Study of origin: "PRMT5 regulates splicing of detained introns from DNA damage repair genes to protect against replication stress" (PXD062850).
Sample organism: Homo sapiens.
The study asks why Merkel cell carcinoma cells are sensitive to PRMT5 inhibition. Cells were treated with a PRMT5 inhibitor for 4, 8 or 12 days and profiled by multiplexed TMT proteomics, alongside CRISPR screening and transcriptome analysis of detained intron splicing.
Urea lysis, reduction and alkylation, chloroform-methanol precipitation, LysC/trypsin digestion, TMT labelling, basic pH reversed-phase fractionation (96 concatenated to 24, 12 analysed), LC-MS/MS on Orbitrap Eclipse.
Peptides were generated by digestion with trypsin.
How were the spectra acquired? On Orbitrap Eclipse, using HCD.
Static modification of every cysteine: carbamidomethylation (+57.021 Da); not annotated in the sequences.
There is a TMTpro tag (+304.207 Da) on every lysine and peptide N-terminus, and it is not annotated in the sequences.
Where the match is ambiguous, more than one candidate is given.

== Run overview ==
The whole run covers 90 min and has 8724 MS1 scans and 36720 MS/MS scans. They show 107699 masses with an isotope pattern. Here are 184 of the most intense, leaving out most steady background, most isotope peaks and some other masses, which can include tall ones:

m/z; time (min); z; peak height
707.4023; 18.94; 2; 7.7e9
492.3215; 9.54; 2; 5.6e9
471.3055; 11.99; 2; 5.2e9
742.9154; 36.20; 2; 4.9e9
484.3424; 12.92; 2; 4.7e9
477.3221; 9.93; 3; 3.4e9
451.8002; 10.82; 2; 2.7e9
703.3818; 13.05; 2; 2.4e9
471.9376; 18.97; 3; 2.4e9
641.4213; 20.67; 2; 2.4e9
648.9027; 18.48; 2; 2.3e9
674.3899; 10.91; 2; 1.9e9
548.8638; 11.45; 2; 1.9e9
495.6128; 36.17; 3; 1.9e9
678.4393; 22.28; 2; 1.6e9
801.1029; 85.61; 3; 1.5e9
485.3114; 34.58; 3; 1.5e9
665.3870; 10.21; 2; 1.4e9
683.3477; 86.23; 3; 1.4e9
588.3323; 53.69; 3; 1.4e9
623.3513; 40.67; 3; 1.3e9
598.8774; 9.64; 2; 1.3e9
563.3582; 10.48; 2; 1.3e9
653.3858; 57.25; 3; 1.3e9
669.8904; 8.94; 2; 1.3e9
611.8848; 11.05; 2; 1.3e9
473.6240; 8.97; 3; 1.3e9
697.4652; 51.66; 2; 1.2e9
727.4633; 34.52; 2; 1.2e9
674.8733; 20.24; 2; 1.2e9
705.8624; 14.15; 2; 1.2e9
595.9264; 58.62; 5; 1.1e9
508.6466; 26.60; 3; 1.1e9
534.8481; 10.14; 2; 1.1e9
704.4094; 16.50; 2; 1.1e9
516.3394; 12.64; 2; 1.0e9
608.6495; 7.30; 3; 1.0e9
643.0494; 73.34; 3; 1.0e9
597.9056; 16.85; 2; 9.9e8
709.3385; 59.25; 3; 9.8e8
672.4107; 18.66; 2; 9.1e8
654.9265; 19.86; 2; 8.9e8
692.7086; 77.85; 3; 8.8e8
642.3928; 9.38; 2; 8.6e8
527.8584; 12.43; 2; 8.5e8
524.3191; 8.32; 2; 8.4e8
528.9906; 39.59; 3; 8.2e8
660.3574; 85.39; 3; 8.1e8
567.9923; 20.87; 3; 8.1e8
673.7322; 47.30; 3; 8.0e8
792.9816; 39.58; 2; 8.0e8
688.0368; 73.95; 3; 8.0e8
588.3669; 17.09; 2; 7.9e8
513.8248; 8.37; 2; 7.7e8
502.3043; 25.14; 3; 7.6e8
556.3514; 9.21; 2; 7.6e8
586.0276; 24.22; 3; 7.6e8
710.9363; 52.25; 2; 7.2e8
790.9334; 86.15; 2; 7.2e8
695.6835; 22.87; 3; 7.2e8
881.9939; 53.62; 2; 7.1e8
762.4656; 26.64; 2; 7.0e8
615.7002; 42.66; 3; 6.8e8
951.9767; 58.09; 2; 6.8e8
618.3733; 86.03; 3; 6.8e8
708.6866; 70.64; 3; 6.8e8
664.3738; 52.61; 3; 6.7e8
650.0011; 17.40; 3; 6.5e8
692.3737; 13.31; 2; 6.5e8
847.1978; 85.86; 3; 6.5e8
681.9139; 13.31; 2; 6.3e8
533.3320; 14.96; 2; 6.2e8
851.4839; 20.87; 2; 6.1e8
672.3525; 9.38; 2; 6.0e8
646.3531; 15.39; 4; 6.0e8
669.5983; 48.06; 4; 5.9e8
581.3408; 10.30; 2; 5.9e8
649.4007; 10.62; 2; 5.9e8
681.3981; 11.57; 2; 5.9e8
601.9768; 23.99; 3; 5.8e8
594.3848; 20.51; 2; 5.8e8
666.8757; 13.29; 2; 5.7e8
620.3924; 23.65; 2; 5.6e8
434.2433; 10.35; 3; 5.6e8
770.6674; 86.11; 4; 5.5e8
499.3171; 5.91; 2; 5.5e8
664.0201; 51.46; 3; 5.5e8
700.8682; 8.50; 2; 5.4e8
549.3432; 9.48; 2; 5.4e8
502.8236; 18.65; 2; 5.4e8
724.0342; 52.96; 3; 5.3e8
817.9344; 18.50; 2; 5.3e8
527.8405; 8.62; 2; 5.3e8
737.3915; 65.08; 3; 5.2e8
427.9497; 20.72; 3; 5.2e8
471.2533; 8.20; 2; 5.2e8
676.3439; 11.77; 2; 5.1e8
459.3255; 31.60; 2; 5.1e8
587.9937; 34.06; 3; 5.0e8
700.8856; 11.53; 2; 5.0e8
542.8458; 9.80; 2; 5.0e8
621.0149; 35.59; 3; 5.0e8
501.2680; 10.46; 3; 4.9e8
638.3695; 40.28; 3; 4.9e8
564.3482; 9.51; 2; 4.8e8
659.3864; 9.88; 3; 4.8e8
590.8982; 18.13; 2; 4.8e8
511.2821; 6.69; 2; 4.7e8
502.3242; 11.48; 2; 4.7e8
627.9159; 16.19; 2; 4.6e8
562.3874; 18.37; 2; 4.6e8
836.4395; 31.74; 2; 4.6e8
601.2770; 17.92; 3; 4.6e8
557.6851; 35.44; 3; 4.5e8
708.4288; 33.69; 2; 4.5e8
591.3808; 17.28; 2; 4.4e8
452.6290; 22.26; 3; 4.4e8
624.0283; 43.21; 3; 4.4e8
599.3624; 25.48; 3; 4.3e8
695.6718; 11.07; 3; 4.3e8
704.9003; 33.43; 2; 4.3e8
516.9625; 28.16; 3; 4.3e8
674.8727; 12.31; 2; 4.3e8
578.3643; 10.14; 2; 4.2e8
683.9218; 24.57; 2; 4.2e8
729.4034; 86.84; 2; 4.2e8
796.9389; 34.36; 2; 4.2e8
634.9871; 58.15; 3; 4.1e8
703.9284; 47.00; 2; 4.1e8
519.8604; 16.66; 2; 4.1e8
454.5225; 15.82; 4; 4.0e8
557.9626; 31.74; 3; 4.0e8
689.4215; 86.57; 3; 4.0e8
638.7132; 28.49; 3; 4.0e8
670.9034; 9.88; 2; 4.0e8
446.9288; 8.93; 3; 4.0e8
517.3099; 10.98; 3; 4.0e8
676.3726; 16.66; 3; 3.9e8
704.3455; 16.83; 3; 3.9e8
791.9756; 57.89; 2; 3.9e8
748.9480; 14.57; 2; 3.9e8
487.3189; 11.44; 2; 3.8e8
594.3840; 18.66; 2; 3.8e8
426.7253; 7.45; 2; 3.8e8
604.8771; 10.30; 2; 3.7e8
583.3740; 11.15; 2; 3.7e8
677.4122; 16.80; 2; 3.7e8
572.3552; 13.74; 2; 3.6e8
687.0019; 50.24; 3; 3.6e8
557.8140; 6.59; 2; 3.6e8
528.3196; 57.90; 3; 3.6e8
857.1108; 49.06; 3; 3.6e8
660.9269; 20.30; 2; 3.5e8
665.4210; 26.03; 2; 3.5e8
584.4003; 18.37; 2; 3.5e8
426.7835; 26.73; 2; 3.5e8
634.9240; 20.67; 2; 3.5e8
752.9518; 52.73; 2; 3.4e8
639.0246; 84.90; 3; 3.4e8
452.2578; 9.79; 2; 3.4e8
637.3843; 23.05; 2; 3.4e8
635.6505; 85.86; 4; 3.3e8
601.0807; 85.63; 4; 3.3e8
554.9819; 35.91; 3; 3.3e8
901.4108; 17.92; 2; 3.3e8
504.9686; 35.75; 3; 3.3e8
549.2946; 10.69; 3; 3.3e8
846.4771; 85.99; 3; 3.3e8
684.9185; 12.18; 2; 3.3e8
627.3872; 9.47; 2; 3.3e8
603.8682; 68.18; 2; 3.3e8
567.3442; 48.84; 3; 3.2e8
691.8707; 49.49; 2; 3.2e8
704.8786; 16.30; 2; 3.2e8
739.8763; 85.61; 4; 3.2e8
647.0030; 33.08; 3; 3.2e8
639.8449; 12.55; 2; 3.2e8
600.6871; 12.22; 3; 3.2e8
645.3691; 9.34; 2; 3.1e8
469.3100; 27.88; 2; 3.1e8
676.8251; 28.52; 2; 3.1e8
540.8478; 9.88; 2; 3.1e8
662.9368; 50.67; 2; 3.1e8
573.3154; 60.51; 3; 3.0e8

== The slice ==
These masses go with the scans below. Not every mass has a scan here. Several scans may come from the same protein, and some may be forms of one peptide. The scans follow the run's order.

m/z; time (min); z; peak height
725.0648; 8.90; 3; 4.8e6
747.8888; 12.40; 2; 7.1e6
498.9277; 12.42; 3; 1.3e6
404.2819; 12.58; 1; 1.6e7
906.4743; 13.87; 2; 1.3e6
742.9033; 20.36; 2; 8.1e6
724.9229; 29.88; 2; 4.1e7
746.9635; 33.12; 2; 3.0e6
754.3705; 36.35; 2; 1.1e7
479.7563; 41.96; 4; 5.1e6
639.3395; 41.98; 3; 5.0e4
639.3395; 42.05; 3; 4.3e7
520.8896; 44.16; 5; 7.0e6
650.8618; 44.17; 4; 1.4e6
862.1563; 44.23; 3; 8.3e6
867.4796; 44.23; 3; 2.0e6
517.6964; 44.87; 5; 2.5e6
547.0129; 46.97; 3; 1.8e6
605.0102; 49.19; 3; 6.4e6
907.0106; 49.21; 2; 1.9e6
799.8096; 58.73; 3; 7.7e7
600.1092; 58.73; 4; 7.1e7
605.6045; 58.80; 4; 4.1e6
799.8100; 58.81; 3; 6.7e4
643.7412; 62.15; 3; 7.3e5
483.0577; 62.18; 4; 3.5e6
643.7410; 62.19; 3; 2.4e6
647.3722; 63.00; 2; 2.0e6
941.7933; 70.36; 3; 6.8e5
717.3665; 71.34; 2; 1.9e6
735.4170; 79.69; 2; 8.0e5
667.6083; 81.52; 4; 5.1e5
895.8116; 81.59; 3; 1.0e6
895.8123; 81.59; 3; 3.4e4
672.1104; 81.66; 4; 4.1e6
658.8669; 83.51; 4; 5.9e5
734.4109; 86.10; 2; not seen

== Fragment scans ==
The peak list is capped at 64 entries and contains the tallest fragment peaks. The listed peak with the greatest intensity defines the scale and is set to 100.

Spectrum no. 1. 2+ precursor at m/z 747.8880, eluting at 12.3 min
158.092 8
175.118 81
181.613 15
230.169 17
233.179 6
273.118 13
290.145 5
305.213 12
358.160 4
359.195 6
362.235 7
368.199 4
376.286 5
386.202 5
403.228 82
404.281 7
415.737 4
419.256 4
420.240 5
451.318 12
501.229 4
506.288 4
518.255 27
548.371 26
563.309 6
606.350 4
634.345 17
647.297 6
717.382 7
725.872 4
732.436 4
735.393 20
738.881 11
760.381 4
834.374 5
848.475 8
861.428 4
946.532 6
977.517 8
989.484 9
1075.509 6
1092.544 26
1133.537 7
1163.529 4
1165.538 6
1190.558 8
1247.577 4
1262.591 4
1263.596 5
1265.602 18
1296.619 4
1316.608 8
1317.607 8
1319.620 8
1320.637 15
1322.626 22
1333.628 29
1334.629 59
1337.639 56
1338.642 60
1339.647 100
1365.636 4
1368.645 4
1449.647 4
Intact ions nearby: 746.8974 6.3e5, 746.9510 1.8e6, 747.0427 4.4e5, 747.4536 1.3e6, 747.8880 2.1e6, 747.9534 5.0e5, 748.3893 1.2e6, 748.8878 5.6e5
Annotated peaks:
158.092 y1-17
175.118 y1
273.118 y2-17
290.145 y2
305.213 cleaved tag
358.160 internal LED
362.235 b1
386.202 y3-17
403.228 y3
419.256 b2
501.229 y4-17
506.288 b3
518.255 y4
563.309 b4
606.350 a5
634.345 b5
647.297 y5
717.382 b6-18
735.393 b6
738.881 parent-18^2
760.381 y6
848.475 b7
861.428 y7
977.517 b8
989.484 y9
1092.544 b9
1133.537 y11
Suggested sequence: GGSGATLEDLDR (99%)

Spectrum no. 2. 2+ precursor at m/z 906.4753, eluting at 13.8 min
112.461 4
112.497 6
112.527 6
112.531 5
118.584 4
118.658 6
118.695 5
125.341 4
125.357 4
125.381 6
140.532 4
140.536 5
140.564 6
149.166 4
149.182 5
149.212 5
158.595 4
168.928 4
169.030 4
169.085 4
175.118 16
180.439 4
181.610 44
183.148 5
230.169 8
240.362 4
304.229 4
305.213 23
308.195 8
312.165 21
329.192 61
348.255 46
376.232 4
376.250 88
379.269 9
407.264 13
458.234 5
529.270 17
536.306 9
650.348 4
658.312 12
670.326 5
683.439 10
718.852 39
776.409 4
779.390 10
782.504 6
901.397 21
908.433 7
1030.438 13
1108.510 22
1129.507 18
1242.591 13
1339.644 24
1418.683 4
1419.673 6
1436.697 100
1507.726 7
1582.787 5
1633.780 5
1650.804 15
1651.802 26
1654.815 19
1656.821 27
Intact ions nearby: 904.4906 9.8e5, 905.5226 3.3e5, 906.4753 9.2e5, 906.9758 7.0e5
Annotated peaks:
175.118 y1
305.213 cleaved tag
308.195 internal PPL
312.165 y3-17
329.192 y3
348.255 a1
376.250 b1
407.264 internal PPLV
458.234 y4
529.270 y5
536.306 internal PPLVE
650.348 internal PPLVEN
658.312 y6
670.326 y12^2
683.439 b4
718.852 y13^2
782.504 b5
901.397 y8
1030.438 y9
1129.507 y10
1242.591 y11
1339.644 y12
1418.683 y13-18
1419.673 y13-17
1436.697 y13
Suggested sequence: APPLVENEEAEPGR (99%)

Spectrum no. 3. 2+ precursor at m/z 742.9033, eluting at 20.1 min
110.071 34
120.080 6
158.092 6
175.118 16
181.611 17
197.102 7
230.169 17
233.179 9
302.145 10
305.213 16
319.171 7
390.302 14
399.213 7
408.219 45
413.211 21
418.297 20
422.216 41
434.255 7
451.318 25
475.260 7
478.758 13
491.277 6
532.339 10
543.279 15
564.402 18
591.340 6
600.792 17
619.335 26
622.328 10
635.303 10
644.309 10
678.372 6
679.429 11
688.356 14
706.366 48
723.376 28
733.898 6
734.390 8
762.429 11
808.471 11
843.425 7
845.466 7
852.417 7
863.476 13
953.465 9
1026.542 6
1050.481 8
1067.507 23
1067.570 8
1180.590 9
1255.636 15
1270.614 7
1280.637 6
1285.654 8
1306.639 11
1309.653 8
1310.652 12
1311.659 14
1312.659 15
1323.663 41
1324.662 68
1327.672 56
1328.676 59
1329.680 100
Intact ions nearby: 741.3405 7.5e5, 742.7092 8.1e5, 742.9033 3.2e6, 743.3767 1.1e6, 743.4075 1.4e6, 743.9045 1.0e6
Annotated peaks:
120.080 F immonium
158.092 y1-17
175.118 y1
302.145 y3-17
305.213 cleaved tag
319.171 y3
390.302 a1
418.297 b1
475.260 y5
532.339 b2
622.328 y6
723.376 y7
733.898 parent-18^2
734.390 parent-17^2
762.429 b4
845.466 b5-18
852.417 y8
863.476 b5
953.465 y9
1050.481 y10-17
1067.507 y10
1067.570 b7
Suggested sequence: LNTETFGVSGR (99%)

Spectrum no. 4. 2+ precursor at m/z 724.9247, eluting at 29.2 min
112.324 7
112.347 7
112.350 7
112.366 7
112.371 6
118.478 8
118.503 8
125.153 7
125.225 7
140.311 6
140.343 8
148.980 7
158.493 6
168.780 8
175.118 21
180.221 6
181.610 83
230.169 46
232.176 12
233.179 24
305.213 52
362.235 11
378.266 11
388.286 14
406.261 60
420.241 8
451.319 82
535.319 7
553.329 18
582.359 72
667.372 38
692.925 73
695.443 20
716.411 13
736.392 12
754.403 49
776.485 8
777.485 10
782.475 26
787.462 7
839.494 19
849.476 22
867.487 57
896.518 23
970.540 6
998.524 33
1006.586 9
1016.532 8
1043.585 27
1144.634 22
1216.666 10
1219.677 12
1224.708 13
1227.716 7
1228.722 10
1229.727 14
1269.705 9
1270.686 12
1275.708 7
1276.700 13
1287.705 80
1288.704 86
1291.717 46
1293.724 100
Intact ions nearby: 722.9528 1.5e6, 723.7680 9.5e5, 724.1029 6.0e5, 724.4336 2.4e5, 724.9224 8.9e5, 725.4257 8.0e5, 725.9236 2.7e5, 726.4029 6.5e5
Annotated peaks:
305.213 cleaved tag
378.266 a1
406.261 b1
451.319 y1
535.319 b2-18
553.329 b2
582.359 y2
667.372 b3
695.443 y3
716.411 parent-17^2
736.392 b4-18
754.403 b4
782.475 y4
839.494 a5
849.476 b5-18
867.487 b5
896.518 y5
998.524 b6
1043.585 y6
Suggested sequence: TFNSIMK (99%)

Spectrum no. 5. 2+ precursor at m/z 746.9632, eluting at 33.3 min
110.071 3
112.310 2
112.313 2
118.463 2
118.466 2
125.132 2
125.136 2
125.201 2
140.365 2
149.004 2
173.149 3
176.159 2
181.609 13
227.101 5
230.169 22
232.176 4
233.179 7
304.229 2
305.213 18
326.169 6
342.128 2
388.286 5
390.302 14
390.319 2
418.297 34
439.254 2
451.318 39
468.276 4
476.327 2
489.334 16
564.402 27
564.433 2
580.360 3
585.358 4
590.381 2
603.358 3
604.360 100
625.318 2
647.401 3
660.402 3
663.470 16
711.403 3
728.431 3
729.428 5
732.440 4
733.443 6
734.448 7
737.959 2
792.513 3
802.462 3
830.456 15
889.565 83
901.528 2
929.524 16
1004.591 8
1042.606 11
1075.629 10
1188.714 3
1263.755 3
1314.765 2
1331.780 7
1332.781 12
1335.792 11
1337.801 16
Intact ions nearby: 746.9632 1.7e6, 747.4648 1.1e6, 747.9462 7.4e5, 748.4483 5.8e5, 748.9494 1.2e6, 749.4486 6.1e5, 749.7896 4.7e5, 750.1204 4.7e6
Annotated peaks:
227.101 internal PE
305.213 cleaved tag
326.169 internal PEV
342.128 internal DPE
390.302 a1
418.297 b1
439.254 internal PEVL
451.318 y1
489.334 b2
564.402 y2
604.360 b3
663.470 y3
737.959 parent-18^2
792.513 y4
802.462 a5
830.456 b5
889.565 y5
901.528 a6
929.524 b6
1004.591 y6
1042.606 b7
1075.629 y7
Suggested sequence: LADPEVLK (99%)

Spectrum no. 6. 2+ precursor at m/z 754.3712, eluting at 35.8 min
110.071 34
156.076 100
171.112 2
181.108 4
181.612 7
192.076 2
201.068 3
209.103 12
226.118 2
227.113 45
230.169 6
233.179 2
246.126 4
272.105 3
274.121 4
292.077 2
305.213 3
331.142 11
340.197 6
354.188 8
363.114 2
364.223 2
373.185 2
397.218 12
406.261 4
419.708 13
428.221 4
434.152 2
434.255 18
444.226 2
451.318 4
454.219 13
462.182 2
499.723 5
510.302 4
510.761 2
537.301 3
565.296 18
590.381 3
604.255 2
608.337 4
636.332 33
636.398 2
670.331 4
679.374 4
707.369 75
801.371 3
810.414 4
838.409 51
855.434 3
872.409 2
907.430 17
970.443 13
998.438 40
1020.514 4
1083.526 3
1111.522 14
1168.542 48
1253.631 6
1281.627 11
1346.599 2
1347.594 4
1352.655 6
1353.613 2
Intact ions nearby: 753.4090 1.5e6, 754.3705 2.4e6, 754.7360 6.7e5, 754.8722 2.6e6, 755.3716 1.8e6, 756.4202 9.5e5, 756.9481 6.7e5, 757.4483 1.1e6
Annotated peaks:
110.071 H immonium
156.076 y1
171.112 internal LG
209.103 y2-18
227.113 y2
246.126 internal CL-28
274.121 internal CL
292.077 internal MC
305.213 cleaved tag
331.142 internal CLG
340.197 y3
363.114 internal AMC
397.218 y4
406.261 a1
434.152 internal AAMC
434.255 b1
444.226 internal CLGL
462.182 internal MCLG
510.302 y5
537.301 a2
565.296 b2
608.337 a3
636.332 b3
670.331 y6
679.374 a4
707.369 b4
801.371 y7
810.414 a5
838.409 b5
872.409 y8
970.443 a6
998.438 b6
1083.526 a7
1111.522 b7
1168.542 b8
1253.631 a9
1281.627 b9
1352.655 b10
Suggested sequence: EMAAMCLGLAH (99%)

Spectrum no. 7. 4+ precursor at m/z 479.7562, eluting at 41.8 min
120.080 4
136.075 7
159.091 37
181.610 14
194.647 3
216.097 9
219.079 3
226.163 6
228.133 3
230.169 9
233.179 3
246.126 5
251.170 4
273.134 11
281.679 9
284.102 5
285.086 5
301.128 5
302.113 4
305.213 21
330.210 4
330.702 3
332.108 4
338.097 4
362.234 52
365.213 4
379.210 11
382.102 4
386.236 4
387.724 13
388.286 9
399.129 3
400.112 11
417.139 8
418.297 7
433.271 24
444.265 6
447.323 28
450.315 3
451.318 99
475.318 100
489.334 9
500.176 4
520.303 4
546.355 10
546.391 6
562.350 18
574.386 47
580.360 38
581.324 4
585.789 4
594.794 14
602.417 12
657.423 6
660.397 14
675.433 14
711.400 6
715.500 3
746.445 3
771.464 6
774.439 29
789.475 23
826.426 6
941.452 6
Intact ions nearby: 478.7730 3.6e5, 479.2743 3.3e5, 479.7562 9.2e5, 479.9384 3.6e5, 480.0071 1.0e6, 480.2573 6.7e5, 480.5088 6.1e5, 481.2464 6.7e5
Annotated peaks:
159.091 W immonium
216.097 internal TN
226.163 y1^2
273.134 internal NW-28
281.679 y2-18^2
301.128 internal NW
302.113 internal WD
305.213 cleaved tag
362.234 b1
417.139 internal WDD
447.323 a2
451.318 y1
475.318 b2
546.391 a3
562.350 y2-18
574.386 b3
580.360 y2
657.423 b4-18
675.433 b4
711.400 y3
771.464 b5-18
789.475 b5
826.426 y4
941.452 y5
Suggested sequence: GIVTNWDDMEK (99%)

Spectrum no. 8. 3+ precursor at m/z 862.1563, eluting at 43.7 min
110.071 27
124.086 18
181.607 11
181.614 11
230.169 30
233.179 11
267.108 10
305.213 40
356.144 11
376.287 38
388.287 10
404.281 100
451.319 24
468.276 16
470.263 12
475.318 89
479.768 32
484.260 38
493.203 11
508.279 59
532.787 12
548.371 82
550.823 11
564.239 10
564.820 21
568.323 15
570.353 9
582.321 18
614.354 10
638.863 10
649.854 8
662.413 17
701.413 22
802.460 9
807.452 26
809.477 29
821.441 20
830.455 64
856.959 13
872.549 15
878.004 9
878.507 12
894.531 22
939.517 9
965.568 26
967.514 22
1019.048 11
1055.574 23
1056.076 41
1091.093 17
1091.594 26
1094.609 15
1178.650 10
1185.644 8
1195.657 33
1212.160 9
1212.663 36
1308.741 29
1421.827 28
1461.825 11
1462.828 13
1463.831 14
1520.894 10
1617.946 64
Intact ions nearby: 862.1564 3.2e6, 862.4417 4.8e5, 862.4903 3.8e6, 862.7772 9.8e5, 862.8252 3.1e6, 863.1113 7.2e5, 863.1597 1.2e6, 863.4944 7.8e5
Annotated peaks:
110.071 H immonium
267.108 internal EH
305.213 cleaved tag
356.144 internal PEE
376.287 a1
404.281 b1
451.319 y1
475.318 b2
484.260 b6^2
493.203 internal PEEH
532.787 b7^2
548.371 y2
582.321 b8^2
638.863 b9^2
662.413 y3
701.413 b4
802.460 a5
809.477 y12^2
821.441 b12^2
830.455 b5
856.959 b13^2
872.549 y5
878.004 y13^2
878.507 y13^2+i
939.517 a6
967.514 b6
1019.048 b16^2
1055.574 y16^2
1056.076 y16^2+i
1091.093 y17^2
1091.594 y17^2+i
1094.609 y7
1195.657 y8
1308.741 y9
1421.827 y10
1520.894 y11
1617.946 y12
Suggested sequence: VAPEEHPVLLTEAPLNPK with a sodium ion in place of a proton (+21.982 Da) (unlocalised) (90%)

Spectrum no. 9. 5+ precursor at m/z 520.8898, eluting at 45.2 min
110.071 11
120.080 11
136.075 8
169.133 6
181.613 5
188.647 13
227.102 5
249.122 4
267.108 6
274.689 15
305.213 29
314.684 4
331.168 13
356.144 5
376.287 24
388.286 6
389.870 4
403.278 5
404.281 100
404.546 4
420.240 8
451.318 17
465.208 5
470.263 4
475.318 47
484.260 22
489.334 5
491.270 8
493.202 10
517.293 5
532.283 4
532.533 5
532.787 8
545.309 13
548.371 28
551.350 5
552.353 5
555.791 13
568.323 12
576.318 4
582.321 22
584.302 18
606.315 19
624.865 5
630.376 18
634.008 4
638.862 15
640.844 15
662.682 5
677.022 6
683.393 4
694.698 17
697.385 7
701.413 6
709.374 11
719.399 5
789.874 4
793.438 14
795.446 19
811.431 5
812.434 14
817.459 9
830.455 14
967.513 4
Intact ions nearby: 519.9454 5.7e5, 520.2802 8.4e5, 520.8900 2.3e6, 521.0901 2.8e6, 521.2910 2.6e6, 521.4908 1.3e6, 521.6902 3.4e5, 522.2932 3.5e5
Compared with scan 8, the neutral mass is about 15.97 Da heavier. Recurring here: scan 8's b5, b6, b6^2, b7^2, b8^2, b9^2, y1 and y2. Shifted by that mass, divided by the ion's charge: scan 8's y12^2 to 817.459.
Annotated peaks:
110.071 H immonium
227.102 internal PE
267.108 internal EH
274.689 y2^2
305.213 cleaved tag
356.144 internal PEE
376.287 a1
404.281 b1
451.318 y1
475.318 b2
484.260 b6^2
493.202 internal PEEH
517.293 parent-18^5
532.787 b7^2
548.371 y2
555.791 y7^2
582.321 b8^2
606.315 y8^2
634.008 y14^3
638.862 b9^2
677.022 y15^3
701.413 b4
709.374 y16^3
719.399 y10^2
817.459 y12^2
830.455 b5
967.513 b6
Suggested sequence: VAPEEHPVLLTEAPLNPK with a calcium ion in place of two protons (+37.947 Da); the site is not settled (90%)

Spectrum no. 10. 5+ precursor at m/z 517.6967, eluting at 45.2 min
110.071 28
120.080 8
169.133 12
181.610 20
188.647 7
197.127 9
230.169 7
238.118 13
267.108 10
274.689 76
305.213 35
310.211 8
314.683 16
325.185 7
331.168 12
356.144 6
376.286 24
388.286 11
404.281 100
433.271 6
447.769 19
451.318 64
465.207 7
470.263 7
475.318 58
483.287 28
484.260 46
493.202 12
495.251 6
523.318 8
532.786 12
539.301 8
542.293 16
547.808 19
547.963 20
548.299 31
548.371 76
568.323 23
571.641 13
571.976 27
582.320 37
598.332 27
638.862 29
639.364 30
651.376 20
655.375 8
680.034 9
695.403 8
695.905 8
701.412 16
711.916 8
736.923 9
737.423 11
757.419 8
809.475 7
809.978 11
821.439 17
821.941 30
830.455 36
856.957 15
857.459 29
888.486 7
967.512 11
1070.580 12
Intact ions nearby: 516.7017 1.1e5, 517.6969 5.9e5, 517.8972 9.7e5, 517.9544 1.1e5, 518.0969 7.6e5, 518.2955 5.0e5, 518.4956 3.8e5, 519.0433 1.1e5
Same neutral mass as scan 8, in a different charge state, but 2 min later. Recurring here: that scan's b7^2, b8^2, b9^2, b12^2, b13^2, y1, y2 and y12^2.
Annotated peaks:
110.071 H immonium
169.133 internal PV-28
197.127 internal PV
267.108 internal EH
274.689 y2^2
305.213 cleaved tag
310.211 internal PVL
325.185 internal PLN
356.144 internal PEE
376.286 a1
404.281 b1
451.318 y1
475.318 b2
484.260 b6^2
493.202 internal PEEH
532.786 b7^2
539.301 y7-17^2
547.808 y7^2
548.371 y2
582.320 b8^2
598.332 y8^2
638.862 b9^2
639.364 b9^2+i
695.403 b10^2
695.905 b10^2+i
701.412 b4
736.923 b11-18^2
737.423 b11-18^2+i
809.475 y12^2
809.978 y12^2+i
821.439 b12^2
821.941 b12^2+i
830.455 b5
856.957 b13^2
857.459 b13^2+i
967.512 b6
Suggested sequence: VAPEEHPVLLTEAPLNPK with a sodium ion in place of a proton (+21.982 Da) (unlocalised) (90%)

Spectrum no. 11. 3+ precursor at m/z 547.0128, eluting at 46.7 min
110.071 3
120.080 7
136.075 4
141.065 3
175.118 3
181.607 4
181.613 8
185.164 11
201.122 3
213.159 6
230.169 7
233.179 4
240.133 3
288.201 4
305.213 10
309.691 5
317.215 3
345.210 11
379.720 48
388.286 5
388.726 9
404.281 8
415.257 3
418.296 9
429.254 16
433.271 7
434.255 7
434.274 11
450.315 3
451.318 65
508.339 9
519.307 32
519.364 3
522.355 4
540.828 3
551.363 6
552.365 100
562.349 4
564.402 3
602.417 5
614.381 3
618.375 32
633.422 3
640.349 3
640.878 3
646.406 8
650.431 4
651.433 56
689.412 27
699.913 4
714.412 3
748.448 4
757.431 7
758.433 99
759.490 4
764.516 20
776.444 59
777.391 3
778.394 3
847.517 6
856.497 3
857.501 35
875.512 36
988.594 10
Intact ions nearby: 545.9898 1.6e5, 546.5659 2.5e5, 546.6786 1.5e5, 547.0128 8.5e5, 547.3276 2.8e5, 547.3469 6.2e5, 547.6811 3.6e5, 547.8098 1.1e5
Annotated peaks:
185.164 internal VI-28
201.122 internal VT
213.159 internal VI
305.213 cleaved tag
317.215 y3-18^2
404.281 b1
451.318 y1
519.307 b2
552.365 y2
618.375 b3
633.422 y3-18
651.433 y3
689.412 b4
748.448 a5
758.433 b5-18
764.516 y4
776.444 b5
847.517 a6
857.501 b6-18
875.512 b6
988.594 b7
Suggested sequence: VDVASVIVTK (99%)

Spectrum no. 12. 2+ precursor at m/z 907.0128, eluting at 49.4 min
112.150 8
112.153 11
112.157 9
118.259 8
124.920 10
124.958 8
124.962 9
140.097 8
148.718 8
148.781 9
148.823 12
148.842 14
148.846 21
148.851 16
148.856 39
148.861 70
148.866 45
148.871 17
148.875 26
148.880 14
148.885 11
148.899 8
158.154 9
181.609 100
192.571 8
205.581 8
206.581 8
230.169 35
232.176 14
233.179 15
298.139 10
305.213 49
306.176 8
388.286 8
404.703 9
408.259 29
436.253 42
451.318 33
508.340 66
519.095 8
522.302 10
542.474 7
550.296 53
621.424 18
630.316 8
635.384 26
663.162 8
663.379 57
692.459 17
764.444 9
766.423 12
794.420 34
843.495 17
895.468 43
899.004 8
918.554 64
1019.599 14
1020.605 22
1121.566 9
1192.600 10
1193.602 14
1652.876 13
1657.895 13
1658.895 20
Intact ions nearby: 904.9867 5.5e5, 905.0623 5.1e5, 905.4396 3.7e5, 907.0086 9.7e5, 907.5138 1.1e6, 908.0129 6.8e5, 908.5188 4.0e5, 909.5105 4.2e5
Annotated peaks:
298.139 internal PEA
305.213 cleaved tag
408.259 a1
436.253 b1
451.318 y1
508.340 y2
522.302 a2
550.296 b2
621.424 y3
635.384 a3
663.379 b3
692.459 y4
766.423 a4
794.420 b4
895.468 b5
918.554 y6
1019.599 y7
1121.566 b7
1192.600 b8
1193.602 b8+i
Suggested sequence: MNLMTPEALGK (99%)

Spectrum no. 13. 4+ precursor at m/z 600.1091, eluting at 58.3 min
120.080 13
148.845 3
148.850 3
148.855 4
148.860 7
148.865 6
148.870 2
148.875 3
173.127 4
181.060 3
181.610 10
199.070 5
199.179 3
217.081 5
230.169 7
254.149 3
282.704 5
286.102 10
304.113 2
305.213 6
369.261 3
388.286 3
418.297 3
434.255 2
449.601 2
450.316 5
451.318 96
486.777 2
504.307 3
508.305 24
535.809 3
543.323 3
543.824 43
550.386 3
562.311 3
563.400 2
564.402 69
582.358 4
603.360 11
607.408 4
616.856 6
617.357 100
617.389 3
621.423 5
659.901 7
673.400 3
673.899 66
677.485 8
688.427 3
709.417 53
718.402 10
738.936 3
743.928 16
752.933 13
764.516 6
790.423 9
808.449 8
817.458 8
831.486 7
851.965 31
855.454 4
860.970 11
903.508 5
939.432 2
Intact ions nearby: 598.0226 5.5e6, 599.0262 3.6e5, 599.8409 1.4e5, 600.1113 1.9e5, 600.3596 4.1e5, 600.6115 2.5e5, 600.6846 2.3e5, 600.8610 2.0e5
Annotated peaks:
120.080 F immonium
199.070 internal SE-18
217.081 internal SE
282.704 y2^2
286.102 internal SES-18
304.113 internal SES
305.213 cleaved tag
369.261 b1^2
451.318 y1
508.305 b3^2
543.824 b4^2
564.402 y2
617.357 b5^2
673.899 b6^2
677.485 y3
709.417 b7^2
743.928 b8-18^2
752.933 b8^2
764.516 y4
808.449 b9-18^2
817.458 b9^2
851.965 b10-18^2
860.970 b10^2
Suggested sequence: KYDAFLASESLIK (99%)

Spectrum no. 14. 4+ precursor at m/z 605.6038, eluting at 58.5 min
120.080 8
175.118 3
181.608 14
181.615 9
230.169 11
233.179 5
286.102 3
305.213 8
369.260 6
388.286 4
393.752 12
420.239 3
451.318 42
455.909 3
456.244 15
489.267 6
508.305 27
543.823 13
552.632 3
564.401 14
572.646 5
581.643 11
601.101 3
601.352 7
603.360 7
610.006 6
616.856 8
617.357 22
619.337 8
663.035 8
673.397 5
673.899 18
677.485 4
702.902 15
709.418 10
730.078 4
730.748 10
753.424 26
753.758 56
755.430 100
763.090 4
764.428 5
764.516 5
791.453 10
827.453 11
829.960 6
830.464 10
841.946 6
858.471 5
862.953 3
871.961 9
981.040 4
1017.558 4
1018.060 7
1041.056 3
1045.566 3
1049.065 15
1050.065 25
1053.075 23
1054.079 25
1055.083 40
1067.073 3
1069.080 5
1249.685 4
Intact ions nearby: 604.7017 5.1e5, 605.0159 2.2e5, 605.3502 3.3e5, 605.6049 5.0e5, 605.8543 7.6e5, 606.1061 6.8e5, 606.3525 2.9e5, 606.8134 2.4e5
Compared with scan 13, the neutral mass is about 21.98 Da heavier. Recurring here: scan 13's b4^2, b5^2, b6^2, b7^2, y1, y2, y3 and y4. Moved by the same mass, divided by the ion's charge: scan 13's b10^2 to 871.961.
Annotated peaks:
120.080 F immonium
305.213 cleaved tag
369.260 b1^2
451.318 y1
508.305 b3^2
543.823 b4^2
564.401 y2
601.101 parent-18^4
601.352 parent-17^4
617.357 b5^2
673.899 b6^2
677.485 y3
702.902 y10^2
709.418 b7^2
764.516 y4
841.946 y12^2
862.953 b10-18^2
871.961 b10^2
Suggested sequence: KYDAFLASESLIK plus a sodium ion in place of a proton (+21.982 Da), site not determined (90%)

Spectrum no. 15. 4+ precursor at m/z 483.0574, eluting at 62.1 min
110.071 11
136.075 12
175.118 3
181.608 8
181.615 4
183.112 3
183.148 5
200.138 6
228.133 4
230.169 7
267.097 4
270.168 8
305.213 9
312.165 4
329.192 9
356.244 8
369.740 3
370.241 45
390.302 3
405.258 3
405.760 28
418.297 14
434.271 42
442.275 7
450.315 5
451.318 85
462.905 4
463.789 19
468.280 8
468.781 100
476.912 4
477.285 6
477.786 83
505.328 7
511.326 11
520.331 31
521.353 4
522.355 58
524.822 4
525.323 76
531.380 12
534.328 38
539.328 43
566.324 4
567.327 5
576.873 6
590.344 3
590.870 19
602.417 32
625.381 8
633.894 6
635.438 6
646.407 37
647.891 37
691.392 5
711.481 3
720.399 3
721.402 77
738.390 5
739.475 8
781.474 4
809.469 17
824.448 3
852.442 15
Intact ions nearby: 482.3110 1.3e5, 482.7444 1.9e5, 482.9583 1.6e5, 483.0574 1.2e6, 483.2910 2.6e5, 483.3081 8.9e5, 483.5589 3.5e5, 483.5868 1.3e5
Annotated peaks:
110.071 H immonium
200.138 internal LN-28
228.133 internal LN
305.213 cleaved tag
370.241 b4^2
390.302 a1
405.760 b5^2
418.297 b1
434.271 b6^2
451.318 y1
468.781 b7-18^2
477.786 b7^2
505.328 y2-17
522.355 y2
525.323 b8-18^2
531.380 b2
534.328 b8^2
590.870 b9^2
602.417 b3
635.438 y3
647.891 b10^2
711.481 a4
739.475 b4
Suggested sequence: LIAHAGSLLNLAK (99%)

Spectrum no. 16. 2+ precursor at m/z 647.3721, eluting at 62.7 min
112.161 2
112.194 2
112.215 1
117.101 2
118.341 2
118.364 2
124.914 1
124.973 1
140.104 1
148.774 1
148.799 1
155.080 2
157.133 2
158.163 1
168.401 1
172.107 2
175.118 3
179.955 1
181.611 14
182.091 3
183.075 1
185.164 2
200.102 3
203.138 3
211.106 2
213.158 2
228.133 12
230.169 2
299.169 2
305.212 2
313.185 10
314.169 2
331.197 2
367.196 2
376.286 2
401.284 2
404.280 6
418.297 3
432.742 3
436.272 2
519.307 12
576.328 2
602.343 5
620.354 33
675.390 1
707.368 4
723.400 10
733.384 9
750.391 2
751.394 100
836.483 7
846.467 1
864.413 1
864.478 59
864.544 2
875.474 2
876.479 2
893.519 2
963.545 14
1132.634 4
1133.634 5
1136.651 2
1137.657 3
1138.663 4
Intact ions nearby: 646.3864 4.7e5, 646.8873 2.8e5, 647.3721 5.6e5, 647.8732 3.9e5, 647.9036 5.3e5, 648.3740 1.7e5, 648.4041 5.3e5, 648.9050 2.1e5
Annotated peaks:
172.107 internal QA-28
185.164 internal IV-28
200.102 internal QA
203.138 y2
213.158 internal IV
228.133 internal VQ
299.169 internal VQA
305.212 cleaved tag
313.185 y3-18
314.169 y3-17
331.197 y3
376.286 a1
404.280 b1
519.307 b2
602.343 b3-18
620.354 b3
723.400 a4
733.384 b4-18
751.394 b4
836.483 a5
846.467 b5-18
864.478 b5
963.545 b6
Suggested sequence: VDTMIVQAI (99%)

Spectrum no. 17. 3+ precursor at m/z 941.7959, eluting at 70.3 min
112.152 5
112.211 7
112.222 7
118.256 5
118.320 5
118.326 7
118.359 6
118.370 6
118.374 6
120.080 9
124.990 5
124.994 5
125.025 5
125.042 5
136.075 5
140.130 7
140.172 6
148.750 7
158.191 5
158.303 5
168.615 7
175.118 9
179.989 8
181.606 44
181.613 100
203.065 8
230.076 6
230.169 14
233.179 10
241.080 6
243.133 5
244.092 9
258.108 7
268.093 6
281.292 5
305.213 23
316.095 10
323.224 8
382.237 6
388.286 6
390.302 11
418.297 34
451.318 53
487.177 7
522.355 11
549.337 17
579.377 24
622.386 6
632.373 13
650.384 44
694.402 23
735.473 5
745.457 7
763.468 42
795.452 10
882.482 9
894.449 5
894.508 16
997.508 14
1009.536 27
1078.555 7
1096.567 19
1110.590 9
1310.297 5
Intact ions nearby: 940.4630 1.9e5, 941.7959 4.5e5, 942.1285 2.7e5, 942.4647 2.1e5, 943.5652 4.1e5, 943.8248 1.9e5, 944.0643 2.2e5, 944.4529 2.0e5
Annotated peaks:
203.065 internal DS
230.076 internal ND
243.133 internal EL
244.092 internal DQ
258.108 internal QE
305.213 cleaved tag
390.302 a1
418.297 b1
451.318 y1
487.177 internal NDQE
522.355 y2
549.337 b2
579.377 y3
622.386 a3
632.373 b3-18
650.384 b3
694.402 y4
735.473 a4
745.457 b4-18
763.468 b4
795.452 y5
882.482 y6
894.508 b5
997.508 y7
1009.536 b6
1078.555 b7-18
1096.567 b7
1110.590 y8
Suggested sequence: LMTIMDSMNDQELDSTDGAK (99%)

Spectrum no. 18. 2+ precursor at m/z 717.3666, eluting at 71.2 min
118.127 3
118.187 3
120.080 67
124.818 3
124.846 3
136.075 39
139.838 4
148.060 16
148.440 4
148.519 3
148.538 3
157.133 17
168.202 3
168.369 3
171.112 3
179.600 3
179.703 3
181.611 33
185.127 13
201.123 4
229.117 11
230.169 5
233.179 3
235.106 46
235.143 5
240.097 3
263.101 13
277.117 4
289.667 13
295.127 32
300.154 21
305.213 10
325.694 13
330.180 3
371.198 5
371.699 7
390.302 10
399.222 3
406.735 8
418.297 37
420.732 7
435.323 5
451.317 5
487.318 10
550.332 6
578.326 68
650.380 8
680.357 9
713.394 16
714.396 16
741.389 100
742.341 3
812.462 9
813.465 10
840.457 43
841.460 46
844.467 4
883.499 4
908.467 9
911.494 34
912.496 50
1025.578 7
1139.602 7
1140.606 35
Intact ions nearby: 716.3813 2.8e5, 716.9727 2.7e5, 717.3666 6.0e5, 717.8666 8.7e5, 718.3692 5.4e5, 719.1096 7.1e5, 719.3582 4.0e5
Annotated peaks:
120.080 F immonium
136.075 Y immonium
148.060 y1
157.133 internal AL-28
171.112 internal VA
185.127 internal AL
201.123 internal LD-28
229.117 internal LD
235.106 internal DF-28
263.101 internal DF
277.117 y2-18
295.127 y2
300.154 internal ALD
305.213 cleaved tag
390.302 a1
399.222 internal VALD
418.297 b1
550.332 a2
578.326 b2
713.394 a3
741.389 b3
812.462 a4
840.457 b4
841.460 b4+i
883.499 a5
911.494 b5
1139.602 b7
Suggested sequence: LCYVALDFE (99%)

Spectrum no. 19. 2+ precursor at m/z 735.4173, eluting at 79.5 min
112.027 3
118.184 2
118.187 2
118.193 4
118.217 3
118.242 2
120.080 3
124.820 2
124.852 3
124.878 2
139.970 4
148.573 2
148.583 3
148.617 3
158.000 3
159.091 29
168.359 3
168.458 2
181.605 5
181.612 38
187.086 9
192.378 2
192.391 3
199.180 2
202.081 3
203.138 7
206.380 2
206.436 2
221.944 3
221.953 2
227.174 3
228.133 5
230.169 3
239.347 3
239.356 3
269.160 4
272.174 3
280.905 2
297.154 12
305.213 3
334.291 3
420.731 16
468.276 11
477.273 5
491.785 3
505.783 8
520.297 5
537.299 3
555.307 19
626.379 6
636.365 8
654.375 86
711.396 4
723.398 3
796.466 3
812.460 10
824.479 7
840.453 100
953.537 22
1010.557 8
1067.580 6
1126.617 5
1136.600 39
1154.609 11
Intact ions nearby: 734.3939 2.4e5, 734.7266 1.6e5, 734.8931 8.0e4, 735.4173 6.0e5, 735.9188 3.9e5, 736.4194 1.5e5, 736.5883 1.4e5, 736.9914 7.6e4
Annotated peaks:
159.091 W immonium
199.180 internal IL-28
202.081 internal GGS
203.138 y2
227.174 internal IL
228.133 internal IGG
305.213 cleaved tag
468.276 b1
537.299 b2-18
555.307 b2
626.379 a3
636.365 b3-18
654.375 b3
812.460 a4
840.453 b4
953.537 b5
1010.557 b6
1067.580 b7
1126.617 a8
1136.600 b8-18
1154.609 b8
Suggested sequence: YSVWIGGSILA (99%)

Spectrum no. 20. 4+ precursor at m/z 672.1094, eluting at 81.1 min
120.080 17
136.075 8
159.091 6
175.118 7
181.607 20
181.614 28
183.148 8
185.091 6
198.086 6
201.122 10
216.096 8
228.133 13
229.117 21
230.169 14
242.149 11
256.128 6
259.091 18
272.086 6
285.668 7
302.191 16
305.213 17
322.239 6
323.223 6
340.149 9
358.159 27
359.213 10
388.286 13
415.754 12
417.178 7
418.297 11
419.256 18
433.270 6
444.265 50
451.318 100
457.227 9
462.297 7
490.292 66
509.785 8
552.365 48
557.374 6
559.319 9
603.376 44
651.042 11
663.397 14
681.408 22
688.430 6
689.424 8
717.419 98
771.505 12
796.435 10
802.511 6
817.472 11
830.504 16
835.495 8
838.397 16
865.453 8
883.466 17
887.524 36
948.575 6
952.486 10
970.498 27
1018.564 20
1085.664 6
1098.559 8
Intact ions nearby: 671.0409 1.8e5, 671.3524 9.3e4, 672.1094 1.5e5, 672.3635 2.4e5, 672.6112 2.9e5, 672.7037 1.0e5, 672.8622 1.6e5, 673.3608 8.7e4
Annotated peaks:
198.086 internal QS-18
201.122 internal VE-28
216.096 internal QS
228.133 internal LN
229.117 internal VE
242.149 internal LQ
259.091 internal EE
305.213 cleaved tag
340.149 internal VEE-18
358.159 internal VEE
417.178 internal GMVE
419.256 b1
451.318 y1
457.227 internal VEEV
462.297 a2
490.292 b2
552.365 y2
603.376 b3
663.397 y3-18
681.408 y3
689.424 a4
717.419 b4
796.435 y4
802.511 a5
830.504 b5
865.453 y5-18
883.466 y5
887.524 b6
952.486 y6-18
970.498 y6
1018.564 b7
1098.559 y7
Suggested sequence: NALNIGMVEEVLQSSDETK (99%)

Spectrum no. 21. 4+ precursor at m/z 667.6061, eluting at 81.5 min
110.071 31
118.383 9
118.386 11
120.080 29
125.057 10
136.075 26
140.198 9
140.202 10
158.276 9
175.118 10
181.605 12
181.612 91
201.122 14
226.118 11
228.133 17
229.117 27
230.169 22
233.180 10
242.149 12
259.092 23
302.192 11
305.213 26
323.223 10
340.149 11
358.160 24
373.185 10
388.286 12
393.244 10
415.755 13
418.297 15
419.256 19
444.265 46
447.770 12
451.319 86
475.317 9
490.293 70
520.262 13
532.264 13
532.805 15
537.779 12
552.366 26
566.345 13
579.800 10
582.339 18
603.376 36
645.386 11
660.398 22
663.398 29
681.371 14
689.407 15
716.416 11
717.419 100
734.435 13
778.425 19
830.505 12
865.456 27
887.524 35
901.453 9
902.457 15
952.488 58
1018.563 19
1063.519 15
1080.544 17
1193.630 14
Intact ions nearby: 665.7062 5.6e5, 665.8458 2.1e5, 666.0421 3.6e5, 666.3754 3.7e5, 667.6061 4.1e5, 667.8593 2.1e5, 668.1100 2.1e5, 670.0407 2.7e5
Against scan 20, this peptide measures about 18.01 Da lighter. Recurring here: that scan's b2, b3, b4, b5, b6, b7, y1 and y2. Moved by the same mass: scan 20's y3 to 663.398, y4 to 778.425, y5 to 865.456, y6 to 952.488, y7 to 1080.544.
Annotated peaks:
201.122 internal VE-28
228.133 internal LN
229.117 internal VE
242.149 internal LQ
259.092 internal EE
305.213 cleaved tag
340.149 internal VEE-18
358.160 internal VEE
419.256 b1
451.319 y1
490.293 b2
532.264 y7-17^2
552.366 y2
603.376 b3
645.386 y3-18
663.398 y3
717.419 b4
778.425 y4
830.505 b5
865.456 y5
887.524 b6
952.488 y6
1018.563 b7
1063.519 y7-17
1080.544 y7
1193.630 y8
Suggested sequence: NALNIGMVEEVLQSSDE(-h2o)TK (80%); alternatively NALNIGMVEEVLQSSDET(-h2o)K (5%)

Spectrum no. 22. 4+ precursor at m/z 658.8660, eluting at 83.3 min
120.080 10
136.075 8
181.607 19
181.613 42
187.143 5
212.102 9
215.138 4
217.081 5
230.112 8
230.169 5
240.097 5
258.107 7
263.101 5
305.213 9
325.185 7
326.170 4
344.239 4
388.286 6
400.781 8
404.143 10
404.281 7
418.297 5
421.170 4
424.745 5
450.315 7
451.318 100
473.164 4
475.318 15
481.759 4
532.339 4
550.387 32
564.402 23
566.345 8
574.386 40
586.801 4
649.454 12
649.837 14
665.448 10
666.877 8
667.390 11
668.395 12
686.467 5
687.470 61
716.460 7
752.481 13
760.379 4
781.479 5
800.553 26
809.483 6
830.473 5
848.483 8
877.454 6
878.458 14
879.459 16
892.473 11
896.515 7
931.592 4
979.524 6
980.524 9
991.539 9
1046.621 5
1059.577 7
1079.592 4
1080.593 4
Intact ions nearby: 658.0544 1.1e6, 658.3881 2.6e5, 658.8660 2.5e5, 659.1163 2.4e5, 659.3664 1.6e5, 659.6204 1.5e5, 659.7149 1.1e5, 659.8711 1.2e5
Annotated peaks:
120.080 F immonium
187.143 internal TI-28
212.102 internal TQ-18
215.138 internal TI
217.081 internal DT
230.112 internal TQ
263.101 internal FD
305.213 cleaved tag
404.281 b1
421.170 internal AFDS
451.318 y1
475.318 b2
564.402 y2
574.386 b3
665.448 y3
687.470 b4
752.481 y4
800.553 b5
931.592 b6
1046.621 b7
Suggested sequence: VAVLLMDTQGAFDSQSTIK (99%)

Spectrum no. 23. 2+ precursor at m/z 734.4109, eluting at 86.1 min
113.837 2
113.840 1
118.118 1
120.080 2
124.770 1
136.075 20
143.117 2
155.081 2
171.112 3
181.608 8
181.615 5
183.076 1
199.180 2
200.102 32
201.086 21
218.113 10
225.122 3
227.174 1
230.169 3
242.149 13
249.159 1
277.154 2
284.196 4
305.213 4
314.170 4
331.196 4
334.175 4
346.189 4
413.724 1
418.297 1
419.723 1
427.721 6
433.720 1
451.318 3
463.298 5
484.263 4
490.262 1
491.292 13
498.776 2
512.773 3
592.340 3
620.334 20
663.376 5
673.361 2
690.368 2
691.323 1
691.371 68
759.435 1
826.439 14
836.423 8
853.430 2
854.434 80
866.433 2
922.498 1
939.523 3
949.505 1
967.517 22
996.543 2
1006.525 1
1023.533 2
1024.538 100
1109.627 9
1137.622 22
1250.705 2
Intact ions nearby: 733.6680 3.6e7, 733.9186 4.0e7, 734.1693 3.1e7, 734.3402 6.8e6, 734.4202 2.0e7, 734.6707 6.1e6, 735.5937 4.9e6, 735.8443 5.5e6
Annotated peaks:
136.075 Y immonium
143.117 internal LG-28
171.112 internal LG
199.180 internal LL-28
200.102 y2-18
201.086 y2-17
218.113 y2
227.174 internal LL
242.149 internal LQ
249.159 internal YL-28
277.154 internal YL
284.196 internal LGL
305.213 cleaved tag
314.170 y3-17
331.196 y3
334.175 internal YLG
463.298 a1
491.292 b1
592.340 a2
620.334 b2
663.376 a3
673.361 b3-18
691.371 b3
826.439 a4
836.423 b4-18
854.434 b4
939.523 a5
949.505 b5-18
967.517 b5
996.543 a6
1006.525 b6-18
1024.538 b6
1109.627 a7
1137.622 b7
1250.705 b8
Suggested sequence: WEAYLGLLQA (99%)

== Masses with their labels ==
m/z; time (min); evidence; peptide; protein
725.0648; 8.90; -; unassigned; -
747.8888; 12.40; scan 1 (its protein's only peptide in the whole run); GGSGATLEDLDR; BCAR1 (rests on one peptide)
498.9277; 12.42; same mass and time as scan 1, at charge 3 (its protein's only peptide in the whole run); GGSGATLEDLDR; BCAR1 (rests on one peptide)
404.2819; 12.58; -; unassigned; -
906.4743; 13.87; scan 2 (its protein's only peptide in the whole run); APPLVENEEAEPGR; GIPC1 (rests on one peptide)
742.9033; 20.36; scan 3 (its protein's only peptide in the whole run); LNTETFGVSGR; LSM14B (rests on one peptide)
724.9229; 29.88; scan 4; TFNSIMK; ACTG1 (or a close relative)
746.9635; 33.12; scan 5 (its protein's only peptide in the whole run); LADPEVLK; CNOT4 (rests on one peptide)
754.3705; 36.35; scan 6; EMAAMCLGLAH; NOP58
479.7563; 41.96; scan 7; GIVTNWDDMEK; ACTG1 (or a close relative)
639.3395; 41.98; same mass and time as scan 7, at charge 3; GIVTNWDDMEK; ACTG1 (or a close relative)
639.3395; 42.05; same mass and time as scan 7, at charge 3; GIVTNWDDMEK; ACTG1 (or a close relative)
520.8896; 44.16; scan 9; VAPEEHPVLLTEAPLNPK plus a calcium ion in place of two protons (+37.947 Da), site not determined; ACTG1 (or a close relative)
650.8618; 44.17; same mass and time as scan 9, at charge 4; VAPEEHPVLLTEAPLNPK and a calcium ion in place of two protons (+37.947 Da), position not fixed by the fragments; ACTG1 (or a close relative)
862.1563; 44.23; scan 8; VAPEEHPVLLTEAPLNPK + a sodium ion in place of a proton (+21.982 Da) (site open); ACTG1 (or a close relative)
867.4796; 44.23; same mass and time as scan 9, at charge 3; VAPEEHPVLLTEAPLNPK + a calcium ion in place of two protons (+37.947 Da) (site open); ACTG1 (or a close relative)
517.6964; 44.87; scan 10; VAPEEHPVLLTEAPLNPK + a sodium ion in place of a proton (+21.982 Da) (site open); ACTG1 (or a close relative)
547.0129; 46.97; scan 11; VDVASVIVTK; SRP54
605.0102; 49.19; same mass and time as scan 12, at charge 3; MNLMTPEALGK; EXOC8
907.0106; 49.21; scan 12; MNLMTPEALGK; EXOC8
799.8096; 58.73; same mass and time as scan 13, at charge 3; KYDAFLASESLIK; RPL10A
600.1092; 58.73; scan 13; KYDAFLASESLIK; RPL10A
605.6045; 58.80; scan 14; KYDAFLASESLIK with a sodium ion in place of a proton (+21.982 Da) (unlocalised); RPL10A
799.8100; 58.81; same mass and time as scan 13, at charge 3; KYDAFLASESLIK; RPL10A
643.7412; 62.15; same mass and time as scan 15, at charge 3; LIAHAGSLLNLAK; NOP58
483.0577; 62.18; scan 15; LIAHAGSLLNLAK; NOP58
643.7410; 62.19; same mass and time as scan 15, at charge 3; LIAHAGSLLNLAK; NOP58
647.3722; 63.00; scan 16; VDTMIVQAI; NOP58
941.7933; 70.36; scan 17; LMTIMDSMNDQELDSTDGAK; SRP54
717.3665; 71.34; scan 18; LCYVALDFE; ACTG1 (or a close relative)
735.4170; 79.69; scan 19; YSVWIGGSILA; ACTG1 (or a close relative)
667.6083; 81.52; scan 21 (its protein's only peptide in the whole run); NALNIGMVEEVLQSSDE(-h2o)TK (site uncertain); ECHDC1 (rests on one peptide)
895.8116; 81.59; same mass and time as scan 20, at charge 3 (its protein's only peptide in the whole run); NALNIGMVEEVLQSSDETK; ECHDC1 (rests on one peptide)
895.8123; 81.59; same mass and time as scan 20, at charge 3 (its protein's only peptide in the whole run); NALNIGMVEEVLQSSDETK; ECHDC1 (rests on one peptide)
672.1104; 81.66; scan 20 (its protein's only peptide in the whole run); NALNIGMVEEVLQSSDETK; ECHDC1 (rests on one peptide)
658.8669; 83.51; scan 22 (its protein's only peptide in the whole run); VAVLLMDTQGAFDSQSTIK; ATL2 (rests on one peptide)
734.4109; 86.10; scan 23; WEAYLGLLQA; POLR2L

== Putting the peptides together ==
- Scans 4, 7, 8, 9, 10, 18 and 19: 5 peptides of Actin, cytoplasmic 2 (ACTG1, P63261). These scans cover residues 74-84, 96-113, 216-224, 278-284 and 337-347 of its 375 residues. Each could also come from a close relative.
- Scans 6, 15 and 16: 3 peptides of Nucleolar protein 58 (NOP58, Q9Y2X3). These scans cover residues 134-144, 158-166 and 298-310 of its 529 residues.
- Scans 11 and 17: 2 peptides of Signal recognition particle subunit SRP54 (SRP54, P61011). These scans cover residues 240-249 and 375-394 of its 504 residues.